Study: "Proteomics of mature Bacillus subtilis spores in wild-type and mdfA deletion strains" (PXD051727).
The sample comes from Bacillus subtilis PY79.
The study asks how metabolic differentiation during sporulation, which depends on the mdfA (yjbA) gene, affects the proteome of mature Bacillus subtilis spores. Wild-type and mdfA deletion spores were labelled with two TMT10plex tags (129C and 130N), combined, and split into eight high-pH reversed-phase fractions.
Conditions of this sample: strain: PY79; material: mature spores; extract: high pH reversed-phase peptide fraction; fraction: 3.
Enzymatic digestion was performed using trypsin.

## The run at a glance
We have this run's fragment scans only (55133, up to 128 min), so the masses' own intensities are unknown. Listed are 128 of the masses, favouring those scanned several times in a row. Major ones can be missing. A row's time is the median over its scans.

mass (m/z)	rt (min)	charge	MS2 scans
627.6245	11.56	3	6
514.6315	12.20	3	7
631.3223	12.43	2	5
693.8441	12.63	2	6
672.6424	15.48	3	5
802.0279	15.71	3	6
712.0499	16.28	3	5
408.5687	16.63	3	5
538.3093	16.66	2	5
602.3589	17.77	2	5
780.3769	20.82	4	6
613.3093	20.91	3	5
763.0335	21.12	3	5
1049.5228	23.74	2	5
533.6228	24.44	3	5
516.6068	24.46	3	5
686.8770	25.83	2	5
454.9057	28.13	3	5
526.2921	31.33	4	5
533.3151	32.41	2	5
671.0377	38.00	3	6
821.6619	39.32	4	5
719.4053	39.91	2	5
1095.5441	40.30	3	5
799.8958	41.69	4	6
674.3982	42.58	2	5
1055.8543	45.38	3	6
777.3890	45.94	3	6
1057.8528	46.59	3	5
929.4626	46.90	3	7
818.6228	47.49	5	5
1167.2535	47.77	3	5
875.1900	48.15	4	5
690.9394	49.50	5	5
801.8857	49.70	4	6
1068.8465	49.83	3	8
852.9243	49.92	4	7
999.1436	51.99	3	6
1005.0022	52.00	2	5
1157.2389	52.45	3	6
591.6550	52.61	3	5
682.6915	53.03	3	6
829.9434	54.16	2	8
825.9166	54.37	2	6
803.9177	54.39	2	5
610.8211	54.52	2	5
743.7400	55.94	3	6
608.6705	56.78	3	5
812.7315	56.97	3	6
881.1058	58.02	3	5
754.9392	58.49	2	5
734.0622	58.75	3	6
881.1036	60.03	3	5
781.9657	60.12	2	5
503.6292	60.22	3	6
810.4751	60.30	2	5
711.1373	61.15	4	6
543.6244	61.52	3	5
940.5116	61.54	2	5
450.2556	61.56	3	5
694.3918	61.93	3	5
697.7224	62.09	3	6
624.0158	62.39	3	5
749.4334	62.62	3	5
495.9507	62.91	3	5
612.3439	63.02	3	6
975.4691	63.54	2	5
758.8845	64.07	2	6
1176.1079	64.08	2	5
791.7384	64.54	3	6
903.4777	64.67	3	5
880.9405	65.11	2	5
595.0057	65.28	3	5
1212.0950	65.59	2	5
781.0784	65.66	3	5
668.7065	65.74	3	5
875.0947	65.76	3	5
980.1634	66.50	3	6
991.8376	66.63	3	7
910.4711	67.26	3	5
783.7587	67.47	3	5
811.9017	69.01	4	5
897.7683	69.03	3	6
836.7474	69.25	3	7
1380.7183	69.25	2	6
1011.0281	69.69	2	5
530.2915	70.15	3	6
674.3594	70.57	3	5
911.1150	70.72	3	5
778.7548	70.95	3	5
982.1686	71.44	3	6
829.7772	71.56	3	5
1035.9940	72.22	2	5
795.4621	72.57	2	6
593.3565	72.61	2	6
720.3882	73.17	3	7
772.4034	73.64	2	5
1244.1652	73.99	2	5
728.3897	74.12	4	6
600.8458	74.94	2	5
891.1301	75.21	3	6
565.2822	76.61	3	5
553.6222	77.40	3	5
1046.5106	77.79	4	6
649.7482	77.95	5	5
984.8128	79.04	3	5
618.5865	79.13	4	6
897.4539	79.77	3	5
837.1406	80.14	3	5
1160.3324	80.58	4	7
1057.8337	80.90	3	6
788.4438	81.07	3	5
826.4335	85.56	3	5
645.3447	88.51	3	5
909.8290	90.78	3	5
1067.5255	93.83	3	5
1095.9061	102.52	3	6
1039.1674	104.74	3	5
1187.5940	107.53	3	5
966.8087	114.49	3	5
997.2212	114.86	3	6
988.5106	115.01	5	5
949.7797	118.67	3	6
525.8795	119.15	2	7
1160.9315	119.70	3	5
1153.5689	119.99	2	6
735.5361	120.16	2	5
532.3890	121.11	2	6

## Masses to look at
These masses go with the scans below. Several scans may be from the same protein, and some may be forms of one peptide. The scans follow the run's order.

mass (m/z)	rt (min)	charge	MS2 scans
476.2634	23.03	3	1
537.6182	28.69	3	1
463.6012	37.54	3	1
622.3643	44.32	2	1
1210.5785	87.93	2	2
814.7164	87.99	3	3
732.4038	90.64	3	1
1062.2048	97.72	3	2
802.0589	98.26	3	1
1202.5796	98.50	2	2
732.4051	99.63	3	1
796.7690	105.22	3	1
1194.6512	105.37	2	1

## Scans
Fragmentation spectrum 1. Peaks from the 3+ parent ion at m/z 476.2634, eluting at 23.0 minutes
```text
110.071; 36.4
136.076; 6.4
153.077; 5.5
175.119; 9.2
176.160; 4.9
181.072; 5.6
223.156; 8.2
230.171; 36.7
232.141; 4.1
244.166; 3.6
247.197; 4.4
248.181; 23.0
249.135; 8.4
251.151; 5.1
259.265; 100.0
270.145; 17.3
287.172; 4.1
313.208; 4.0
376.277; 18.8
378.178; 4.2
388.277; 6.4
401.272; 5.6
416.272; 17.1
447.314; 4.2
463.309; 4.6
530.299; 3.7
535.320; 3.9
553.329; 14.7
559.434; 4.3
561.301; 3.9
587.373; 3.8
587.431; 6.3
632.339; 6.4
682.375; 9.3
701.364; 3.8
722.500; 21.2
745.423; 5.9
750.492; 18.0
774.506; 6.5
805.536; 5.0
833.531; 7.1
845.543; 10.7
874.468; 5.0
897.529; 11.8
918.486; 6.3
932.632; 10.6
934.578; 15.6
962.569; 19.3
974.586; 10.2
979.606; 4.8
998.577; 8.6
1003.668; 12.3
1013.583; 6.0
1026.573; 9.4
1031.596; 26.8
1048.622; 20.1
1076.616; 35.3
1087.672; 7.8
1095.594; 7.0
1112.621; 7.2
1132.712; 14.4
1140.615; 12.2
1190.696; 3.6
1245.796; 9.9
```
Fragment ions: {"y1+ +R": 175.12, "y5+": 561.30, "y6+ +A": 632.34, "y7+ +L": 745.42, "y8+ +E": 874.47, "b2+ +[TMT6plex]-SV": 416.27, "b3+ +H": 553.33, "b4+ +E": 682.38, "b3-H2O+": 535.32, "a2+": 388.28, "H immonium": 110.07, "intact tag": 230.17}
Rank 1: [TMT6plex]-SVHELAGTLDR (prob. 90%)
Source protein: Enoyl-[acyl-carrier-protein] reductase [NADH] FabI (fabI, P54616)

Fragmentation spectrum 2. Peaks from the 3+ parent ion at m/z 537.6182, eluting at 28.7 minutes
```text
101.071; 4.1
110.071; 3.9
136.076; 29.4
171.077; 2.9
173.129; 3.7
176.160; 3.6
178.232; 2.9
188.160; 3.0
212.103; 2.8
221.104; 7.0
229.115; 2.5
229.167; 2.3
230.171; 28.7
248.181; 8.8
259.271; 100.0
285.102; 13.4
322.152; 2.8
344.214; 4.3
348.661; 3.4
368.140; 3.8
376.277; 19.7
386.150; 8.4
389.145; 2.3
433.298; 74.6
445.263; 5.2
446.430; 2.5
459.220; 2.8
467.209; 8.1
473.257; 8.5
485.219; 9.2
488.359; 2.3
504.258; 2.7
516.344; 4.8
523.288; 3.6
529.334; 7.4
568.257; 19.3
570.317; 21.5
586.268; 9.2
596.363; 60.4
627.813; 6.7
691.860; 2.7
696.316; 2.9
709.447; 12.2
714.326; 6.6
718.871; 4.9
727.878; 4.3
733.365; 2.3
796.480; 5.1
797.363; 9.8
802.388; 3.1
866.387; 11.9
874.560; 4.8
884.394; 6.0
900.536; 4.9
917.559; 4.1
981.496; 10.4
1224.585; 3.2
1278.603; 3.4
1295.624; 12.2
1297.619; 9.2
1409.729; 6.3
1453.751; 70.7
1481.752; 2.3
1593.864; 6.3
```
Fragment ions: {"y1+ +K[TMT6plex]": 376.28, "y2+ +G": 433.30, "y3+ +Y": 596.36, "y4+ +L": 709.45, "y5+ +S": 796.48, "b2+ +M[Oxidation]H": 285.10, "b3+ +T": 386.15, "b4+ +V": 485.22, "b5+ +T": 586.27, "b6+ +Q": 714.33, "b2-CH4SO+": 221.10, "b3-CH4SO+": 322.15, "b3-H2O+": 368.14, "b4-H2O+": 467.21, "b5-H2O+": 568.26, "b6-H2O+": 696.32, "b6-H2O++": 348.66, "b7-H2O+": 797.36, "b8-H2O+": 884.39, "Q immonium": 101.07, "H immonium": 110.07, "Y immonium": 136.08, "intact tag": 230.17}
Rank 1: M[Oxidation]HTVTQTSLYGK[TMT6plex] (prob. 99%)
Source protein: Ornithine carbamoyltransferase (argF, P18186)

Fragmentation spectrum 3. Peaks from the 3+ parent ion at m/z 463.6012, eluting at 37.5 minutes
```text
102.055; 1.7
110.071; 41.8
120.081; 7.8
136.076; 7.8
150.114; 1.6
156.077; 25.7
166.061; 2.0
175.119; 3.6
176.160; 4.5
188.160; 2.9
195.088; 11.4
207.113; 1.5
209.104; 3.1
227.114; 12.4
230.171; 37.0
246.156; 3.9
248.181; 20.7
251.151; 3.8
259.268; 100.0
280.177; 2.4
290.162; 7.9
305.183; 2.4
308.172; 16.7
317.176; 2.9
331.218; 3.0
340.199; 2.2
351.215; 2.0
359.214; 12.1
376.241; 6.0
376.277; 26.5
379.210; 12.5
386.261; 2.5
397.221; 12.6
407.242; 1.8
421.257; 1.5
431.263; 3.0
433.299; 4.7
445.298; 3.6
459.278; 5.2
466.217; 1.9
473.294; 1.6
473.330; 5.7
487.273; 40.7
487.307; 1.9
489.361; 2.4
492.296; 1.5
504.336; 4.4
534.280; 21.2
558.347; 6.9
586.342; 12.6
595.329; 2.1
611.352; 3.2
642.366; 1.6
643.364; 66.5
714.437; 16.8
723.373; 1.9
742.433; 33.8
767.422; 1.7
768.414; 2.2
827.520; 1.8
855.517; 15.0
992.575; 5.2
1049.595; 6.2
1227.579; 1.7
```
Fragment ions: {"y1+ +H": 156.08, "y2+ +A": 227.11, "y3+ +I": 340.20, "y4+ +G": 397.22, "y5+ +H": 534.28, "b1+ +[TMT6plex]-E": 359.21, "b2+ +Q": 487.27, "b3+ +V": 586.34, "b4+ +G": 643.36, "b5+ +V": 742.43, "b6+ +I": 855.52, "b7+ +H": 992.58, "b8+ +G": 1049.60, "y2-H2O+": 209.10, "y4-H2O+": 379.21, "a1+": 331.22, "a2+": 459.28, "a3+": 558.35, "a5+": 714.44, "a6+": 827.52, "internal-HG": 195.09, "internal-IH": 251.15, "internal-IHG": 308.17, "internal-GVIH": 407.24, "internal-IHGI": 421.26, "E immonium": 102.06, "H immonium": 110.07, "intact tag": 230.17}
Rank 1: [TMT6plex]-EQVGVIHGIAH (prob. 99%)
Source protein: Enoyl-[acyl-carrier-protein] reductase [NADH] FabI (fabI, P54616)

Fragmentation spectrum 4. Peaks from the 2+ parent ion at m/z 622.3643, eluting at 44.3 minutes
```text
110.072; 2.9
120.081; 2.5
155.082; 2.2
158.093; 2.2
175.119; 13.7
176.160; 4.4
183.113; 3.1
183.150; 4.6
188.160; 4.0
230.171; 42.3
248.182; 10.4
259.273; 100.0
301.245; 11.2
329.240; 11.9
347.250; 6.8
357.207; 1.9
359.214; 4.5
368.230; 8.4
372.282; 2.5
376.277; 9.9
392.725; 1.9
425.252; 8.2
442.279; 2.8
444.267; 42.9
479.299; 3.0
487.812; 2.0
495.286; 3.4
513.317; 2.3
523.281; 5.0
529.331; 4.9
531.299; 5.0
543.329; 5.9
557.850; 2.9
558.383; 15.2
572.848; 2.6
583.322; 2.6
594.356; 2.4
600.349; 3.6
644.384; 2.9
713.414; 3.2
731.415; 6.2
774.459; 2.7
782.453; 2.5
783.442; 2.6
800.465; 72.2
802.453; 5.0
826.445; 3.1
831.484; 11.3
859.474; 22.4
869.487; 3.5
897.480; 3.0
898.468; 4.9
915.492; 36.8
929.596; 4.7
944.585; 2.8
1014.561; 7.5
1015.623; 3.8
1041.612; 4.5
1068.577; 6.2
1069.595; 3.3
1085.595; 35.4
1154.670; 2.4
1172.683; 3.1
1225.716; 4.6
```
Fragment ions: {"y1+ +R": 175.12, "y4+ +GPI": 442.28, "y5+ +A": 513.32, "y6+ +S": 600.35, "y8+ +SI": 800.47, "y9+ +N[Deamidated]": 915.49, "b1+ +[TMT6plex]-V": 329.24, "b2+ +N[Deamidated]": 444.27, "b3+ +S": 531.30, "b4+ +I": 644.38, "b5+ +S": 731.42, "b6+ +A": 802.45, "b7+ +G": 859.47, "y1-NH3+": 158.09, "y3-NH3+": 368.23, "y4-NH3+": 425.25, "y6-NH3+": 583.32, "y8-H2O+": 782.45, "y8-NH3+": 783.44, "y9-H2O+": 897.48, "y9-NH3+": 898.47, "a1+": 301.25, "a6+": 774.46, "a7+": 831.48, "internal-GP": 155.08, "intact tag": 230.17}
Rank 1: [TMT6plex]-VN[Deamidated]SISAGPIR (prob. 99%)
Source protein: Enoyl-[acyl-carrier-protein] reductase [NADH] FabI (fabI, P54616)

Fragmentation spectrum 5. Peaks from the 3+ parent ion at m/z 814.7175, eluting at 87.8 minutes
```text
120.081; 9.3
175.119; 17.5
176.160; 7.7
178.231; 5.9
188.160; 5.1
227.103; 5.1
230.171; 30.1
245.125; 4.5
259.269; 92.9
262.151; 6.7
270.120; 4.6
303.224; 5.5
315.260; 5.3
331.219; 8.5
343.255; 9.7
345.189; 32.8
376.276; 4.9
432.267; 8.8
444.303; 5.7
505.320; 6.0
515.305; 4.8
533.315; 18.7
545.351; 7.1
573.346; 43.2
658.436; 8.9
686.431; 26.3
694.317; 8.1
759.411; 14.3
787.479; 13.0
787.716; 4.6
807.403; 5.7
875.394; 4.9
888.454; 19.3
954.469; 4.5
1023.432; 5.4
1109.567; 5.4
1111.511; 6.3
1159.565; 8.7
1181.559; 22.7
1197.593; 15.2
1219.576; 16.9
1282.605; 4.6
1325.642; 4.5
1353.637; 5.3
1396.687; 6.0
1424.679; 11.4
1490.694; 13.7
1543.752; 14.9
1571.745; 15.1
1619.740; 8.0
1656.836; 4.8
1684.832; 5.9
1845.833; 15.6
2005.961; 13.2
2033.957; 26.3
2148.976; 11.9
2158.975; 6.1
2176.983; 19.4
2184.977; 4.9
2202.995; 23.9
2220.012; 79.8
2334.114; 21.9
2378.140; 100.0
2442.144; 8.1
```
Fragment ions: {"y1+ +R": 175.12, "y2+ +S": 262.15, "b1+ +[TMT6plex]-T": 331.22, "b2+ +T": 432.27, "b3+ +T": 533.32, "b5+ +PE": 759.41, "b6+ +E": 888.45, "b9+ +VGD[Cation:Na]": 1181.56, "b10+ +T": 1282.61, "b11+ +A": 1353.64, "b12+ +A": 1424.68, "b13+ +F": 1571.75, "b14+ +L": 1684.83, "b17+ +FSD": 2033.96, "y2-NH3+": 245.13, "y3-CH4SO+": 345.19, "y6-CH4SO+": 694.32, "y7-CH4SO+": 807.40, "y8-CH4SO+": 954.47, "y11-CH4SO+": 1197.59, "y14-CH4SO+": 1490.69, "y15-CH4SO+": 1619.74, "y17-CH4SO+": 1845.83, "b3-H2O+": 515.31, "a1+": 303.22, "a3+": 505.32, "a11+": 1325.64, "a12+": 1396.69, "a13+": 1543.75, "a14+": 1656.84, "a17+": 2005.96, "precursor+": 2442.14, "F immonium": 120.08, "intact tag": 230.17}
Rank 1: [TMT6plex]-TTTPEEVGDTAAFLFSDM[Oxidation]SR plus a sodium ion in place of a proton (+21.982 Da), site not determined (prob. 90%)
Source protein: Enoyl-[acyl-carrier-protein] reductase [NADH] FabI (fabI, P54616)

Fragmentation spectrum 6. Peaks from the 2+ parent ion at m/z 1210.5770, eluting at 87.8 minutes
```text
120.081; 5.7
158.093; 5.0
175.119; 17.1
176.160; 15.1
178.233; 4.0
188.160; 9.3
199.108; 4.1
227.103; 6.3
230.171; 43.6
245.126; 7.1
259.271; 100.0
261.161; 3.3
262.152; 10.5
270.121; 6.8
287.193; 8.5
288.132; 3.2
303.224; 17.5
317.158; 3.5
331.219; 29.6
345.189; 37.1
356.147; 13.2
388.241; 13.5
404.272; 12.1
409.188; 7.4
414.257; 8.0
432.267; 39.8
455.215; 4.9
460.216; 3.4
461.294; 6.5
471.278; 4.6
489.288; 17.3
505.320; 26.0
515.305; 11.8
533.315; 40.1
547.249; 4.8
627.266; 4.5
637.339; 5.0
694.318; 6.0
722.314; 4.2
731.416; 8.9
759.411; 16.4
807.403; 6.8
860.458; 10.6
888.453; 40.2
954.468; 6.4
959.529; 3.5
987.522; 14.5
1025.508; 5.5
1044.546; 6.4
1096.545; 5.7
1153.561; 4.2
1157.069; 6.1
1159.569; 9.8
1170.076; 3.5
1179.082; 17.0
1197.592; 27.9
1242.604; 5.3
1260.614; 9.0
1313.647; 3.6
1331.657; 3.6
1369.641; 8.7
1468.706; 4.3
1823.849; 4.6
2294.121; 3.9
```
Relative to scan 5, this peptide measures about 21.99 Da lighter. The peaks in common include scan 5's b1+, b2+, b3+, b5+, b6+, y1+ and y2+. Shifted by that mass: that scan's b9+ to 1159.57, b10+ to 1260.61, b11+ to 1331.66.
Fragment ions: {"y1+ +R": 175.12, "y2+ +S": 262.15, "y3+ +M[Oxidation]": 409.19, "b1+ +[TMT6plex]-T": 331.22, "b2+ +T": 432.27, "b3+ +T": 533.32, "b5+ +PE": 759.41, "b6+ +E": 888.45, "b7+ +V": 987.52, "b8+ +G": 1044.55, "b9+ +D": 1159.57, "b10+ +T": 1260.61, "b11+ +A": 1331.66, "y1-NH3+": 158.09, "y2-NH3+": 245.13, "y3-CH4SO+": 345.19, "y4-CH4SO+": 460.22, "y5-CH4SO+": 547.25, "y6-CH4SO+": 694.32, "y7-CH4SO+": 807.40, "y8-CH4SO+": 954.47, "y9-CH4SO+": 1025.51, "y10-CH4SO+": 1096.55, "y11-CH4SO+": 1197.59, "y13-CH4SO+": 1369.64, "y14-CH4SO+": 1468.71, "y17-CH4SO+": 1823.85, "b2-H2O+": 414.26, "b3-H2O+": 515.31, "b10-H2O+": 1242.60, "b11-H2O+": 1313.65, "a1+": 303.22, "a2+": 404.27, "a3+": 505.32, "a5+": 731.42, "a6+": 860.46, "a7+": 959.53, "internal-TP": 199.11, "internal-PE": 227.10, "internal-FL": 261.16, "internal-PEE": 356.15, "internal-PEEV": 455.22, "internal-PEEVGD": 627.27, "F immonium": 120.08, "intact tag": 230.17}
Rank 1: [TMT6plex]-TTTPEEVGDTAAFLFSDM[Oxidation]SR (prob. 99%)
Source protein: Enoyl-[acyl-carrier-protein] reductase [NADH] FabI (fabI, P54616)

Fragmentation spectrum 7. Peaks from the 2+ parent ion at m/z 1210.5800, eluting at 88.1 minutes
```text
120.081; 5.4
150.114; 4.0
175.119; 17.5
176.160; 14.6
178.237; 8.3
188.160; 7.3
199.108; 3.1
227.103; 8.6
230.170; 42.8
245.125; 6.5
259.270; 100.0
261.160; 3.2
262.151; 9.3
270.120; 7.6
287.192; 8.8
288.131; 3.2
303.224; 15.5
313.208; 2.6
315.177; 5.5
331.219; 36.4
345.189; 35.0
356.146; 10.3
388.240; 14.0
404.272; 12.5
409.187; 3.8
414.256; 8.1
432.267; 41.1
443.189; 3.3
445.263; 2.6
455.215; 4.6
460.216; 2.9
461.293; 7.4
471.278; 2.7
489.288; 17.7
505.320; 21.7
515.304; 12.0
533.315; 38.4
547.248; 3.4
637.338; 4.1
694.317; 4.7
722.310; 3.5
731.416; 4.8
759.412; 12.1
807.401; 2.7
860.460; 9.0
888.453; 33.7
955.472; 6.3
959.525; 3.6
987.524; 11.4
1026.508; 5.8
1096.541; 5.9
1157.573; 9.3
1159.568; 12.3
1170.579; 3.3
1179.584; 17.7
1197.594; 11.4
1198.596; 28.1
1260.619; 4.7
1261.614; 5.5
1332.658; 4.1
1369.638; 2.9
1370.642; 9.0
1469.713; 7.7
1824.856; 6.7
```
The same precursor as scan 6 and at about the same time. Recurring here: scan 6's b5+, b6+, b7+, b9+, b10+, y1+, y2+ and y3+.
Fragment ions: {"y1+ +R": 175.12, "y2+ +S": 262.15, "y3+ +M[Oxidation]": 409.19, "b1+ +[TMT6plex]-T": 331.22, "b2+ +T": 432.27, "b3+ +T": 533.32, "b5+ +PE": 759.41, "b6+ +E": 888.45, "b7+ +V": 987.52, "b9+ +GD": 1159.57, "b10+ +T": 1260.62, "y2-NH3+": 245.13, "y3-CH4SO+": 345.19, "y4-CH4SO+": 460.22, "y5-CH4SO+": 547.25, "y6-CH4SO+": 694.32, "y7-CH4SO+": 807.40, "y10-CH4SO+": 1096.54, "y11-CH4SO+": 1197.59, "y13-CH4SO+": 1369.64, "b2-H2O+": 414.26, "b3-H2O+": 515.30, "a1+": 303.22, "a2+": 404.27, "a3+": 505.32, "a5+": 731.42, "a6+": 860.46, "a7+": 959.53, "internal-PEE": 356.15, "internal-PEEV": 455.22, "F immonium": 120.08, "intact tag": 230.17, "b10+ M+1": 1261.61}
Rank 1: [TMT6plex]-TTTPEEVGDTAAFLFSDM[Oxidation]SR (prob. 99%)
Source protein: Enoyl-[acyl-carrier-protein] reductase [NADH] FabI (fabI, P54616)

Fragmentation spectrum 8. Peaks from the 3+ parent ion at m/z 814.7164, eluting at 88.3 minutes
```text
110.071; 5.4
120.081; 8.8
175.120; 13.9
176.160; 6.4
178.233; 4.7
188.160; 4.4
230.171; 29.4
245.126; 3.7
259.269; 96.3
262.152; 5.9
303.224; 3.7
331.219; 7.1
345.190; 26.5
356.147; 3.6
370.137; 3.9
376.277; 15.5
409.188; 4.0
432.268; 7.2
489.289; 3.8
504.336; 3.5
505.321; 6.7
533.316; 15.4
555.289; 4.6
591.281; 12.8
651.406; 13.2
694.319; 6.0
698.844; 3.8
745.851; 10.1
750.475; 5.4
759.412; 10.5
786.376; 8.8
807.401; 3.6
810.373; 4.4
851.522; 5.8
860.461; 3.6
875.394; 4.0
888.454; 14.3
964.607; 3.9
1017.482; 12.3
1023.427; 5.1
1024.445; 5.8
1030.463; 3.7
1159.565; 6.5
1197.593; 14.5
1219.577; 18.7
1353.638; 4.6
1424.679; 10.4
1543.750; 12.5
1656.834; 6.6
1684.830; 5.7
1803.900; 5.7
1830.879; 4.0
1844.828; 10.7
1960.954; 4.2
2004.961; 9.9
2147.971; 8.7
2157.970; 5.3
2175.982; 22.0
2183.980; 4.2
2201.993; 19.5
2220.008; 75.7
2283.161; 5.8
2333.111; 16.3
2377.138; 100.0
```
Same precursor as scan 5. The peaks in common include that scan's b3+, b5+, b6+, b11+, b12+, b14+, y1+ and y2+.
Fragment ions: {"y1+ +R": 175.12, "y2+ +S": 262.15, "y3+ +M[Oxidation]": 409.19, "b1+ +[TMT6plex]-T": 331.22, "b2+ +T": 432.27, "b3+ +T": 533.32, "b5+ +PE": 759.41, "b6+ +E": 888.45, "b11+": 1353.64, "b12+ +A": 1424.68, "b14+ +FL": 1684.83, "y2-NH3+": 245.13, "y3-CH4SO+": 345.19, "y6-CH4SO+": 694.32, "y7-CH4SO+": 807.40, "y11-CH4SO+": 1197.59, "a1+": 303.22, "a3+": 505.32, "a6+": 860.46, "a14+": 1656.83, "F immonium": 120.08, "intact tag": 230.17}
Rank 1: [TMT6plex]-TTTPEEVGDTAAFLFSDM[Oxidation]SR, carrying a sodium ion in place of a proton (+21.982 Da) at an undetermined site (prob. 90%)
Source protein: Enoyl-[acyl-carrier-protein] reductase [NADH] FabI (fabI, P54616)

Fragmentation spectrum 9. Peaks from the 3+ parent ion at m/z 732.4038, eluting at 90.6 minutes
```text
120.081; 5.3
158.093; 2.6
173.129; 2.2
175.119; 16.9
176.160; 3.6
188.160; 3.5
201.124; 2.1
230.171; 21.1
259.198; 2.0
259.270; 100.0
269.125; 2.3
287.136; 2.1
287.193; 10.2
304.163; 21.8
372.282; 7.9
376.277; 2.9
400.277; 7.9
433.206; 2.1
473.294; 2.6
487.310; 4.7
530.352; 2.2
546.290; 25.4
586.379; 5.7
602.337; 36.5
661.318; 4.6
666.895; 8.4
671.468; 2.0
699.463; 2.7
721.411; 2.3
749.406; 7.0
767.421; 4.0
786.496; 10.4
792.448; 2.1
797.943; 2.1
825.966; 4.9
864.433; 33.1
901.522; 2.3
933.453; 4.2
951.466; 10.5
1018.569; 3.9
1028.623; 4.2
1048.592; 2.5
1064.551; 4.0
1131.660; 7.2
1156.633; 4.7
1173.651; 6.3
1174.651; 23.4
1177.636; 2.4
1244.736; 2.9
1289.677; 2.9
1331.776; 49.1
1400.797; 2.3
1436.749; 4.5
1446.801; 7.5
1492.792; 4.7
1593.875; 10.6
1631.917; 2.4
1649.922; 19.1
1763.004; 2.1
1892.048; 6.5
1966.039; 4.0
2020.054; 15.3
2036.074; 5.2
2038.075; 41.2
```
Fragment ions: {"y1+ +R": 175.12, "y2+ +E": 304.16, "y3+ +E": 433.21, "y4+ +I": 546.29, "y5+ +D": 661.32, "y6+ +K[TMT6plex]": 1018.57, "y7+ +L": 1131.66, "y8+ +I": 1244.74, "y9+ +S": 1331.78, "y10+ +N[Deamidated]": 1446.80, "y11+ +F": 1593.88, "b1+ +[TMT6plex]-G": 287.19, "b2+ +I": 400.28, "b3+ +S": 487.31, "b4+ +D": 602.34, "b5+ +F": 749.41, "b6+ +N[Deamidated]": 864.43, "b7+ +S": 951.47, "b8+ +I": 1064.55, "b9+ +L": 1177.64, "b11+ +K[TMT6plex]D": 1649.92, "b12+ +I": 1763.00, "b13+ +E": 1892.05, "y1-NH3+": 158.09, "y2-NH3+": 287.14, "b7-H2O+": 933.45, "b11-H2O+": 1631.92, "a1+": 259.20, "a2+": 372.28, "a5+": 721.41, "internal-IS-CO": 173.13, "internal-IS": 201.12, "internal-K[TMT6plex]D": 473.29, "internal-LK[TMT6plex]D": 586.38, "internal-SILK[TMT6plex]": 671.47, "internal-ILK[TMT6plex]D": 699.46, "F immonium": 120.08, "intact tag": 230.17}
Rank 1: [TMT6plex]-GISDFN[Deamidated]SILK[TMT6plex]DIEER (prob. 99%)
Source protein: Enoyl-[acyl-carrier-protein] reductase [NADH] FabI (fabI, P54616)

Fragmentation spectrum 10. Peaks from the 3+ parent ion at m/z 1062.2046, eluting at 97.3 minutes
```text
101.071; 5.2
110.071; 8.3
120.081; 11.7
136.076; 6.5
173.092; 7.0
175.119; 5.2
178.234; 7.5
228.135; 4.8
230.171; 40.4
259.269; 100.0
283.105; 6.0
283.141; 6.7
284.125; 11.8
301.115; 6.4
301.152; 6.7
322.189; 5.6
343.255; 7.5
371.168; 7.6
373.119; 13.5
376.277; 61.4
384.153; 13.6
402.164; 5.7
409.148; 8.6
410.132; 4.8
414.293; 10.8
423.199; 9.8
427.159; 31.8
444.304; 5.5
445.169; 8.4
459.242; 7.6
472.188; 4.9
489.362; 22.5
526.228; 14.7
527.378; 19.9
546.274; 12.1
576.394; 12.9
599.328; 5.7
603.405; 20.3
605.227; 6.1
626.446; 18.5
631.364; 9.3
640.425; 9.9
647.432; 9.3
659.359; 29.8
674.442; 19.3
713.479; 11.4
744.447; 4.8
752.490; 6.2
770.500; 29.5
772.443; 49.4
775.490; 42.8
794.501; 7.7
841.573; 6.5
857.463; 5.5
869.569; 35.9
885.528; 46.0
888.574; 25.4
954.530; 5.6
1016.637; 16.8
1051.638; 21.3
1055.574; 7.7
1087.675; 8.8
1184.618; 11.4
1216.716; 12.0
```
Fragment ions: {"y1+ +K[TMT6plex]": 376.28, "y2+ +I": 489.36, "y3+ +S": 576.39, "y4+ +A": 647.43, "y5+ +F": 794.50, "y6+ +C[Carbamidomethyl]": 954.53, "y7+ +T": 1055.57, "y8+ +E": 1184.62, "b2+ +[TMT6plex]-ND": 459.24, "b3+ +S": 546.27, "b4+ +I": 659.36, "b5+ +I": 772.44, "b6+ +L": 885.53, "a4+": 631.36, "a5+": 744.45, "internal-NDA": 301.12, "internal-PC[Carbamidomethyl]D": 373.12, "internal-TNDA": 402.16, "internal-PC[Carbamidomethyl]DV": 472.19, "F immonium": 120.08, "intact tag": 230.17}
Rank 1: [TMT6plex]-NDSIILPC[Carbamidomethyl]DVTNDAEIETC[Carbamidomethyl]FASIK[TMT6plex] picked at isotope +1 (prob. 95%)
Source protein: Enoyl-[acyl-carrier-protein] reductase [NADH] FabI (fabI, P54616)

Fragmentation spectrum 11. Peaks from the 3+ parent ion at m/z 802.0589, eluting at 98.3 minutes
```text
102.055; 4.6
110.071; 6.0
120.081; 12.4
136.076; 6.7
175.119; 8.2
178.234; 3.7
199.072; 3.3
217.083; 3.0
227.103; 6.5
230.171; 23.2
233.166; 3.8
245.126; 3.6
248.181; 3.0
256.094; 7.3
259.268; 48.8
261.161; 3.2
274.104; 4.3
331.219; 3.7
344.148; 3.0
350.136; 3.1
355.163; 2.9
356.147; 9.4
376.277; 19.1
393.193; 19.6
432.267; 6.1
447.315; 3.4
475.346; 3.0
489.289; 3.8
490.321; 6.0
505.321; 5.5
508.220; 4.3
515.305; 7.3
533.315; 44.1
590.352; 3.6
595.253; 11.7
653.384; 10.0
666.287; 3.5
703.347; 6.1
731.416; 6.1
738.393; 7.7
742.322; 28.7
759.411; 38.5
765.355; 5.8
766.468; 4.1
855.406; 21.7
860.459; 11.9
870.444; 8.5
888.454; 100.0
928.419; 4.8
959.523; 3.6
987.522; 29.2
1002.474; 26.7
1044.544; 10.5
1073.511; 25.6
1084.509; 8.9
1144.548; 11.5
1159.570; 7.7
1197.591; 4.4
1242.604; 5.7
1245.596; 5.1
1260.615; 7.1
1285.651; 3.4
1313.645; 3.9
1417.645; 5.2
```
Compared with scan 6, this peptide measures about 15.98 Da lighter. Shared peaks include that scan's b3+, b5+, b6+, b7+, b8+, b9+, b10+ and y1+. Shifted by that mass: scan 6's y3+ to 393.19.
Fragment ions: {"y1+ +R": 175.12, "y3+ +MS": 393.19, "y4+ +D": 508.22, "y5+ +S": 595.25, "y6+ +F": 742.32, "y7+ +L": 855.41, "y8+ +F": 1002.47, "y9+ +A": 1073.51, "y10+ +A": 1144.55, "y11+ +T": 1245.60, "y13+ +GD": 1417.65, "b1+ +[TMT6plex]-T": 331.22, "b2+ +T": 432.27, "b3+ +T": 533.32, "b5+ +PE": 759.41, "b6+ +E": 888.45, "b7+ +V": 987.52, "b8+ +G": 1044.54, "b9+ +D": 1159.57, "b10+ +T": 1260.62, "y2-NH3+": 245.13, "b3-H2O+": 515.31, "b6-H2O+": 870.44, "b10-H2O+": 1242.60, "b11-H2O+": 1313.65, "a3+": 505.32, "a5+": 731.42, "a6+": 860.46, "a7+": 959.52, "internal-DT-H2O": 199.07, "internal-DT": 217.08, "internal-PE": 227.10, "internal-FL-CO": 233.17, "internal-GDT-H2O": 256.09, "internal-FL": 261.16, "internal-GDT": 274.10, "internal-FSD": 350.14, "internal-PEE": 356.15, "E immonium": 102.06, "F immonium": 120.08, "intact tag": 230.17}
Rank 1: [TMT6plex]-TTTPEEVGDTAAFLFSDMSR (prob. 99%)
Source protein: Enoyl-[acyl-carrier-protein] reductase [NADH] FabI (fabI, P54616)

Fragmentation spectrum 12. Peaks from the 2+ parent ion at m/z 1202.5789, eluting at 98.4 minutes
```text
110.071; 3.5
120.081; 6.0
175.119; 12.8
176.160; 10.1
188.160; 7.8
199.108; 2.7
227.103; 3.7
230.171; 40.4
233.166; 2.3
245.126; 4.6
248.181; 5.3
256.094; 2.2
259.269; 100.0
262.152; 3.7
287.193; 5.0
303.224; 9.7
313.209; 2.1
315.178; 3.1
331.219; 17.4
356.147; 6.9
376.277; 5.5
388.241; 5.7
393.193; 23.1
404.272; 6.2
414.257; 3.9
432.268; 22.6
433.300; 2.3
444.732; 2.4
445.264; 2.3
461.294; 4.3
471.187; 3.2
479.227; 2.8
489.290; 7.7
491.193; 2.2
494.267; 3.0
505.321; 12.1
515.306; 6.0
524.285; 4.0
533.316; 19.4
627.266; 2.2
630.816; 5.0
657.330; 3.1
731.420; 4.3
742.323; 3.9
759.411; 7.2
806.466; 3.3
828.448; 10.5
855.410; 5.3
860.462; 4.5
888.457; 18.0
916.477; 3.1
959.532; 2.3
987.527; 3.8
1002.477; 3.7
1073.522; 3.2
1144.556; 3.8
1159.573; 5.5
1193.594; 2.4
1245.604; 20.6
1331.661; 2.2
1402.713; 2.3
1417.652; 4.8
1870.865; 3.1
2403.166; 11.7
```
Same neutral mass as scan 11, in a different charge state and at about the same time. The peaks in common include scan 11's y3+, y6+, y7+, y8+, y9+, y10+, y11+ and y13+.
Fragment ions: {"y1+ +R": 175.12, "y2+ +S": 262.15, "y3+ +M": 393.19, "y6+ +FSD": 742.32, "y7+ +L": 855.41, "y8+ +F": 1002.48, "y9+ +A": 1073.52, "y10+ +A": 1144.56, "y11+ +T": 1245.60, "y13+ +GD": 1417.65, "b1+ +[TMT6plex]-T": 331.22, "b2+ +T": 432.27, "b3+ +T": 533.32, "b5+ +PE": 759.41, "b6+ +E": 888.46, "b7+ +V": 987.53, "b9+ +GD": 1159.57, "b11+ +TA": 1331.66, "b12+ +A": 1402.71, "y2-NH3+": 245.13, "y4-NH3+": 491.19, "b2-H2O+": 414.26, "b3-H2O+": 515.31, "a1+": 303.22, "a2+": 404.27, "a3+": 505.32, "a5+": 731.42, "a6+": 860.46, "a7+": 959.53, "precursor-H2O++": 1193.59, "internal-TP": 199.11, "internal-PE": 227.10, "internal-PEE": 356.15, "internal-PEEVGD": 627.27, "F immonium": 120.08, "intact tag": 230.17}
Rank 1: [TMT6plex]-TTTPEEVGDTAAFLFSDMSR (prob. 99%)
Source protein: Enoyl-[acyl-carrier-protein] reductase [NADH] FabI (fabI, P54616)

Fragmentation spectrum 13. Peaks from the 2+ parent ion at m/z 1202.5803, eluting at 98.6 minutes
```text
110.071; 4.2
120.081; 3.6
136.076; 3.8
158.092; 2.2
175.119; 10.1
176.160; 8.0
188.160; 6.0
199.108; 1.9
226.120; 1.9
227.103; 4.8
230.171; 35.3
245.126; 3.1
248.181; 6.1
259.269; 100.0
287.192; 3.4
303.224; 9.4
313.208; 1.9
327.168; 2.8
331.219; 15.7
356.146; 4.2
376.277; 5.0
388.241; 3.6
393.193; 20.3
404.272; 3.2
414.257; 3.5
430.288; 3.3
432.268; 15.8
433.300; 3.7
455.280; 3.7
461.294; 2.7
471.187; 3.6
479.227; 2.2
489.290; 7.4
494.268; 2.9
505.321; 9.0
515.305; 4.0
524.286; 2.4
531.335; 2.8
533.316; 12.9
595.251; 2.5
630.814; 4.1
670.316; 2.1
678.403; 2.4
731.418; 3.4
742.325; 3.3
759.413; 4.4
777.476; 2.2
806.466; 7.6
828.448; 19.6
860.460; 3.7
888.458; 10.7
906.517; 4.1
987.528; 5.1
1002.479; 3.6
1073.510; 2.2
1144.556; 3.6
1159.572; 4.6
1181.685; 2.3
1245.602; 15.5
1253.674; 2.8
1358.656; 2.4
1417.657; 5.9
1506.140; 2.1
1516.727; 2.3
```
Same precursor as scan 12 and at about the same time. The peaks in common include scan 12's y1+, y3+, y6+, y8+, y9+, y10+, y11+ and y13+.
Fragment ions: {"y1+ +R": 175.12, "y3+ +MS": 393.19, "y5+ +SD": 595.25, "y6+ +F": 742.33, "y8+ +FL": 1002.48, "y9+ +A": 1073.51, "y10+ +A": 1144.56, "y11+ +T": 1245.60, "y13+ +GD": 1417.66, "y14+ +V": 1516.73, "b1+ +[TMT6plex]-T": 331.22, "b2+ +T": 432.27, "b3+ +T": 533.32, "b5+ +PE": 759.41, "b6+ +E": 888.46, "b7+ +V": 987.53, "b9+ +GD": 1159.57, "y1-NH3+": 158.09, "y2-NH3+": 245.13, "b2-H2O+": 414.26, "b3-H2O+": 515.31, "a1+": 303.22, "a2+": 404.27, "a3+": 505.32, "a5+": 731.42, "a6+": 860.46, "internal-PEE": 356.15, "F immonium": 120.08, "intact tag": 230.17}
Rank 1: [TMT6plex]-TTTPEEVGDTAAFLFSDMSR (prob. 99%)
Source protein: Enoyl-[acyl-carrier-protein] reductase [NADH] FabI (fabI, P54616)

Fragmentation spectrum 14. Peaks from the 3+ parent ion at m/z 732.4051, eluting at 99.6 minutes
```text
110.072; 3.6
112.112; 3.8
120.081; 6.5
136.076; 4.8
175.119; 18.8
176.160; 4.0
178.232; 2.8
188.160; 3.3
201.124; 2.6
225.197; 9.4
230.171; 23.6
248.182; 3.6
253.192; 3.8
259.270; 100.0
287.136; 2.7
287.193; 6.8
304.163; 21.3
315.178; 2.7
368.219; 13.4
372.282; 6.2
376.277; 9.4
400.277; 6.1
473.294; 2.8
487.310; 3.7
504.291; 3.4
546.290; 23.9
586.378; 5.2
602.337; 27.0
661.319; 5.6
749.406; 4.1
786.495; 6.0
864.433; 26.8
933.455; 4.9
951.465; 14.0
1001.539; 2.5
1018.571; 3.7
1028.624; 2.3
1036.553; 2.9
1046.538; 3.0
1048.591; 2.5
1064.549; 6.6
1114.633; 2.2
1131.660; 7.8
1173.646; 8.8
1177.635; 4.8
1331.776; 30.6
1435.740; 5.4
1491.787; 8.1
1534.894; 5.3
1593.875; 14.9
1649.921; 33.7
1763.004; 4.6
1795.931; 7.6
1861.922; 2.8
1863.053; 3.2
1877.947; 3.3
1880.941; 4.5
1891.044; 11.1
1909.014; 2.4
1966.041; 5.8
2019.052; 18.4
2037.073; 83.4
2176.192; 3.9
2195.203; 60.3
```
Same precursor as scan 9, but 9 min later. The peaks in common include scan 9's y1+, y2+, y4+, y5+, y6+, y7+, y9+ and y11+.
Fragment ions: {"y1+ +R": 175.12, "y2+ +E": 304.16, "y4+ +IE": 546.29, "y5+ +D": 661.32, "y6+ +K[TMT6plex]": 1018.57, "y7+ +L": 1131.66, "y9+ +SI": 1331.78, "y11+ +FN[Deamidated]": 1593.88, "y13+ +SD": 1795.93, "y14+ +I": 1909.01, "b1+ +[TMT6plex]-G": 287.19, "b2+ +I": 400.28, "b3+ +S": 487.31, "b4+ +D": 602.34, "b5+ +F": 749.41, "b6+ +N[Deamidated]": 864.43, "b7+ +S": 951.47, "b8+ +I": 1064.55, "b9+ +L": 1177.64, "b10+ +K[TMT6plex]": 1534.89, "b11+ +D": 1649.92, "b12+ +I": 1763.00, "y2-NH3+": 287.14, "y7-NH3+": 1114.63, "b7-H2O+": 933.46, "b8-H2O+": 1046.54, "a2+": 372.28, "a8+": 1036.55, "precursor+": 2195.20, "internal-IS": 201.12, "internal-K[TMT6plex]D": 473.29, "internal-LK[TMT6plex]D": 586.38, "F immonium": 120.08, "intact tag": 230.17}
Rank 1: [TMT6plex]-GISDFN[Deamidated]SILK[TMT6plex]DIEER (prob. 99%)
Source protein: Enoyl-[acyl-carrier-protein] reductase [NADH] FabI (fabI, P54616)

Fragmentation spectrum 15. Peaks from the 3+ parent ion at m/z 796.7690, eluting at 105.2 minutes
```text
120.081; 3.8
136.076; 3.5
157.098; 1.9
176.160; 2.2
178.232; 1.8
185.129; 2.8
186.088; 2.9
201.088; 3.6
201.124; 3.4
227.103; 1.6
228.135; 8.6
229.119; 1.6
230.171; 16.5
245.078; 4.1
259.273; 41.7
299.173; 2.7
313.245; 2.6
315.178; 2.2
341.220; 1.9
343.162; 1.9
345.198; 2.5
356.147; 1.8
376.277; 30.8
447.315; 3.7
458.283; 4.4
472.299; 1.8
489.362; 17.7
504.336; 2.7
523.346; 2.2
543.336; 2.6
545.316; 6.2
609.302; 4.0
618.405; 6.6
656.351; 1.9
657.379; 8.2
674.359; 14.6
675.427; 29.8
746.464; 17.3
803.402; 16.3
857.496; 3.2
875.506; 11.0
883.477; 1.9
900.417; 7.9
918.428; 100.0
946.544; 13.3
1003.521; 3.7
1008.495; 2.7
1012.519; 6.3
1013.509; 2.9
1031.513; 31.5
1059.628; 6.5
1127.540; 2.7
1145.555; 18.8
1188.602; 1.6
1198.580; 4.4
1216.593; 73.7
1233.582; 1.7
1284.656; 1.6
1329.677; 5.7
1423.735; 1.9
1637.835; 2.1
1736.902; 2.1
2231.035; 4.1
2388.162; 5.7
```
Fragment ions: {"y1+ +K[TMT6plex]": 376.28, "y2+ +L": 489.36, "y3+ +E": 618.41, "y4+ +G": 675.43, "y5+ +A": 746.46, "y6+ +E": 875.51, "y7+ +A": 946.54, "y8+ +L": 1059.63, "b1+ +[TMT6plex]-D": 345.20, "b2+ +L": 458.28, "b3+ +S": 545.32, "b4+ +E": 674.36, "b5+ +E": 803.40, "b6+ +D": 918.43, "b7+ +I": 1031.51, "b8+ +N": 1145.56, "b9+ +A": 1216.59, "b10+ +L": 1329.68, "y6-H2O+": 857.50, "b4-H2O+": 656.35, "b6-H2O+": 900.42, "b7-H2O+": 1013.51, "b8-H2O+": 1127.54, "b9-H2O+": 1198.58, "a7+": 1003.52, "a9+": 1188.60, "internal-AL": 185.13, "internal-NA": 186.09, "internal-AE": 201.09, "internal-LS": 201.12, "internal-IN": 228.14, "internal-DI": 229.12, "internal-ED": 245.08, "internal-INA": 299.17, "internal-DIN": 343.16, "intact tag": 230.17}
Rank 1: [TMT6plex]-DLSEEDINALLAEAGELK[TMT6plex] (prob. 99%)
Source protein: Ornithine carbamoyltransferase (argF, P18186)

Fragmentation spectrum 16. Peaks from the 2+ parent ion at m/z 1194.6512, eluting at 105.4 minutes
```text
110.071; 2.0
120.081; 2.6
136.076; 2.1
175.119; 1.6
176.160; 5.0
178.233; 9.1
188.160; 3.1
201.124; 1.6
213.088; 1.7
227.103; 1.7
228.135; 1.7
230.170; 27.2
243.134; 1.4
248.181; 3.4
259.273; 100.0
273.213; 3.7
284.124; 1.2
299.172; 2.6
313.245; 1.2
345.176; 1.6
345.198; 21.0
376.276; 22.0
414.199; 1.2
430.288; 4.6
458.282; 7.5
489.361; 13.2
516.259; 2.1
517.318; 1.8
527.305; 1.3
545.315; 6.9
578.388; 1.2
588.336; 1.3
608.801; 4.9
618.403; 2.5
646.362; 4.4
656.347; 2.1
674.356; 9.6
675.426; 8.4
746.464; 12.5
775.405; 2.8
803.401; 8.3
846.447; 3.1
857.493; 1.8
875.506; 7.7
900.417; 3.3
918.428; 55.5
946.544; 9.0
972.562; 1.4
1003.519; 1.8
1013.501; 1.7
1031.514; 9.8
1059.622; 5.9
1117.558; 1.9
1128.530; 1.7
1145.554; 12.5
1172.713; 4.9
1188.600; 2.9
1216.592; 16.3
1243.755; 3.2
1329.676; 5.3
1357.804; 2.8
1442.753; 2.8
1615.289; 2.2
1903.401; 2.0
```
The same neutral mass as scan 15, in a different charge state and at about the same time. Shared peaks include scan 15's y1+, y2+, y3+, y4+, y5+, y6+, y7+ and y8+.
Fragment ions: {"y1+ +K[TMT6plex]": 376.28, "y2+ +L": 489.36, "y3+ +E": 618.40, "y4+ +G": 675.43, "y5+ +A": 746.46, "y6+ +E": 875.51, "y7+ +A": 946.54, "y8+ +L": 1059.62, "y9+ +L": 1172.71, "y10+ +A": 1243.76, "y11+ +N": 1357.80, "b1+ +[TMT6plex]-D": 345.20, "b2+ +L": 458.28, "b3+ +S": 545.32, "b4+ +E": 674.36, "b5+ +E": 803.40, "b6+ +D": 918.43, "b7+ +I": 1031.51, "b8+ +N": 1145.55, "b9+ +A": 1216.59, "b10+ +L": 1329.68, "b11+ +L": 1442.75, "y6-H2O+": 857.49, "b3-H2O+": 527.31, "b4-H2O+": 656.35, "b6-H2O+": 900.42, "b7-H2O+": 1013.50, "b8-NH3+": 1128.53, "a2+": 430.29, "a3+": 517.32, "a4+": 646.36, "a5+": 775.41, "a7+": 1003.52, "a8+": 1117.56, "a9+": 1188.60, "internal-LS": 201.12, "internal-IN": 228.14, "internal-EL": 243.13, "internal-INA": 299.17, "internal-DINA": 414.20, "intact tag": 230.17}
Rank 1: [TMT6plex]-DLSEEDINALLAEAGELK[TMT6plex] (prob. 99%)
Source protein: Ornithine carbamoyltransferase (argF, P18186)

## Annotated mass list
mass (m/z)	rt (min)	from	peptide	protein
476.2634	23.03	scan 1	[TMT6plex]-SVHELAGTLDR	fabI
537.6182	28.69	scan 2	M[Oxidation]HTVTQTSLYGK[TMT6plex]	argF
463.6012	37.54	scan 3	[TMT6plex]-EQVGVIHGIAH	fabI
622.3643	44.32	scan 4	[TMT6plex]-VN[Deamidated]SISAGPIR	fabI
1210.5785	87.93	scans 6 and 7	[TMT6plex]-TTTPEEVGDTAAFLFSDM[Oxidation]SR	fabI
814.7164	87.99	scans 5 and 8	[TMT6plex]-TTTPEEVGDTAAFLFSDM[Oxidation]SR, carrying a sodium ion in place of a proton (+21.982 Da) at an undetermined site	fabI
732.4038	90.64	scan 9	[TMT6plex]-GISDFN[Deamidated]SILK[TMT6plex]DIEER	fabI
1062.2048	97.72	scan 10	[TMT6plex]-NDSIILPC[Carbamidomethyl]DVTNDAEIETC[Carbamidomethyl]FASIK[TMT6plex] picked at isotope +1	fabI
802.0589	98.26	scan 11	[TMT6plex]-TTTPEEVGDTAAFLFSDMSR	fabI
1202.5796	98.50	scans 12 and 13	[TMT6plex]-TTTPEEVGDTAAFLFSDMSR	fabI
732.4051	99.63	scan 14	[TMT6plex]-GISDFN[Deamidated]SILK[TMT6plex]DIEER	fabI
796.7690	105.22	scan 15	[TMT6plex]-DLSEEDINALLAEAGELK[TMT6plex]	argF
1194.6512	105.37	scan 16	[TMT6plex]-DLSEEDINALLAEAGELK[TMT6plex]	argF

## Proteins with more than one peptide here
- Scans 1, 3, 4, 5, 6, 7, 8, 9, 10, 11, 12, 13 and 14: 6 peptides of Enoyl-[acyl-carrier-protein] reductase [NADH] FabI (fabI, P54616). These scans cover residues 48-93, 186-195, 201-215 and 221-240 of its 258 residues.
- Scans 2, 15 and 16: 2 peptides of Ornithine carbamoyltransferase (argF, P18186). These scans cover residues 1-12 and 19-36 of its 319 residues.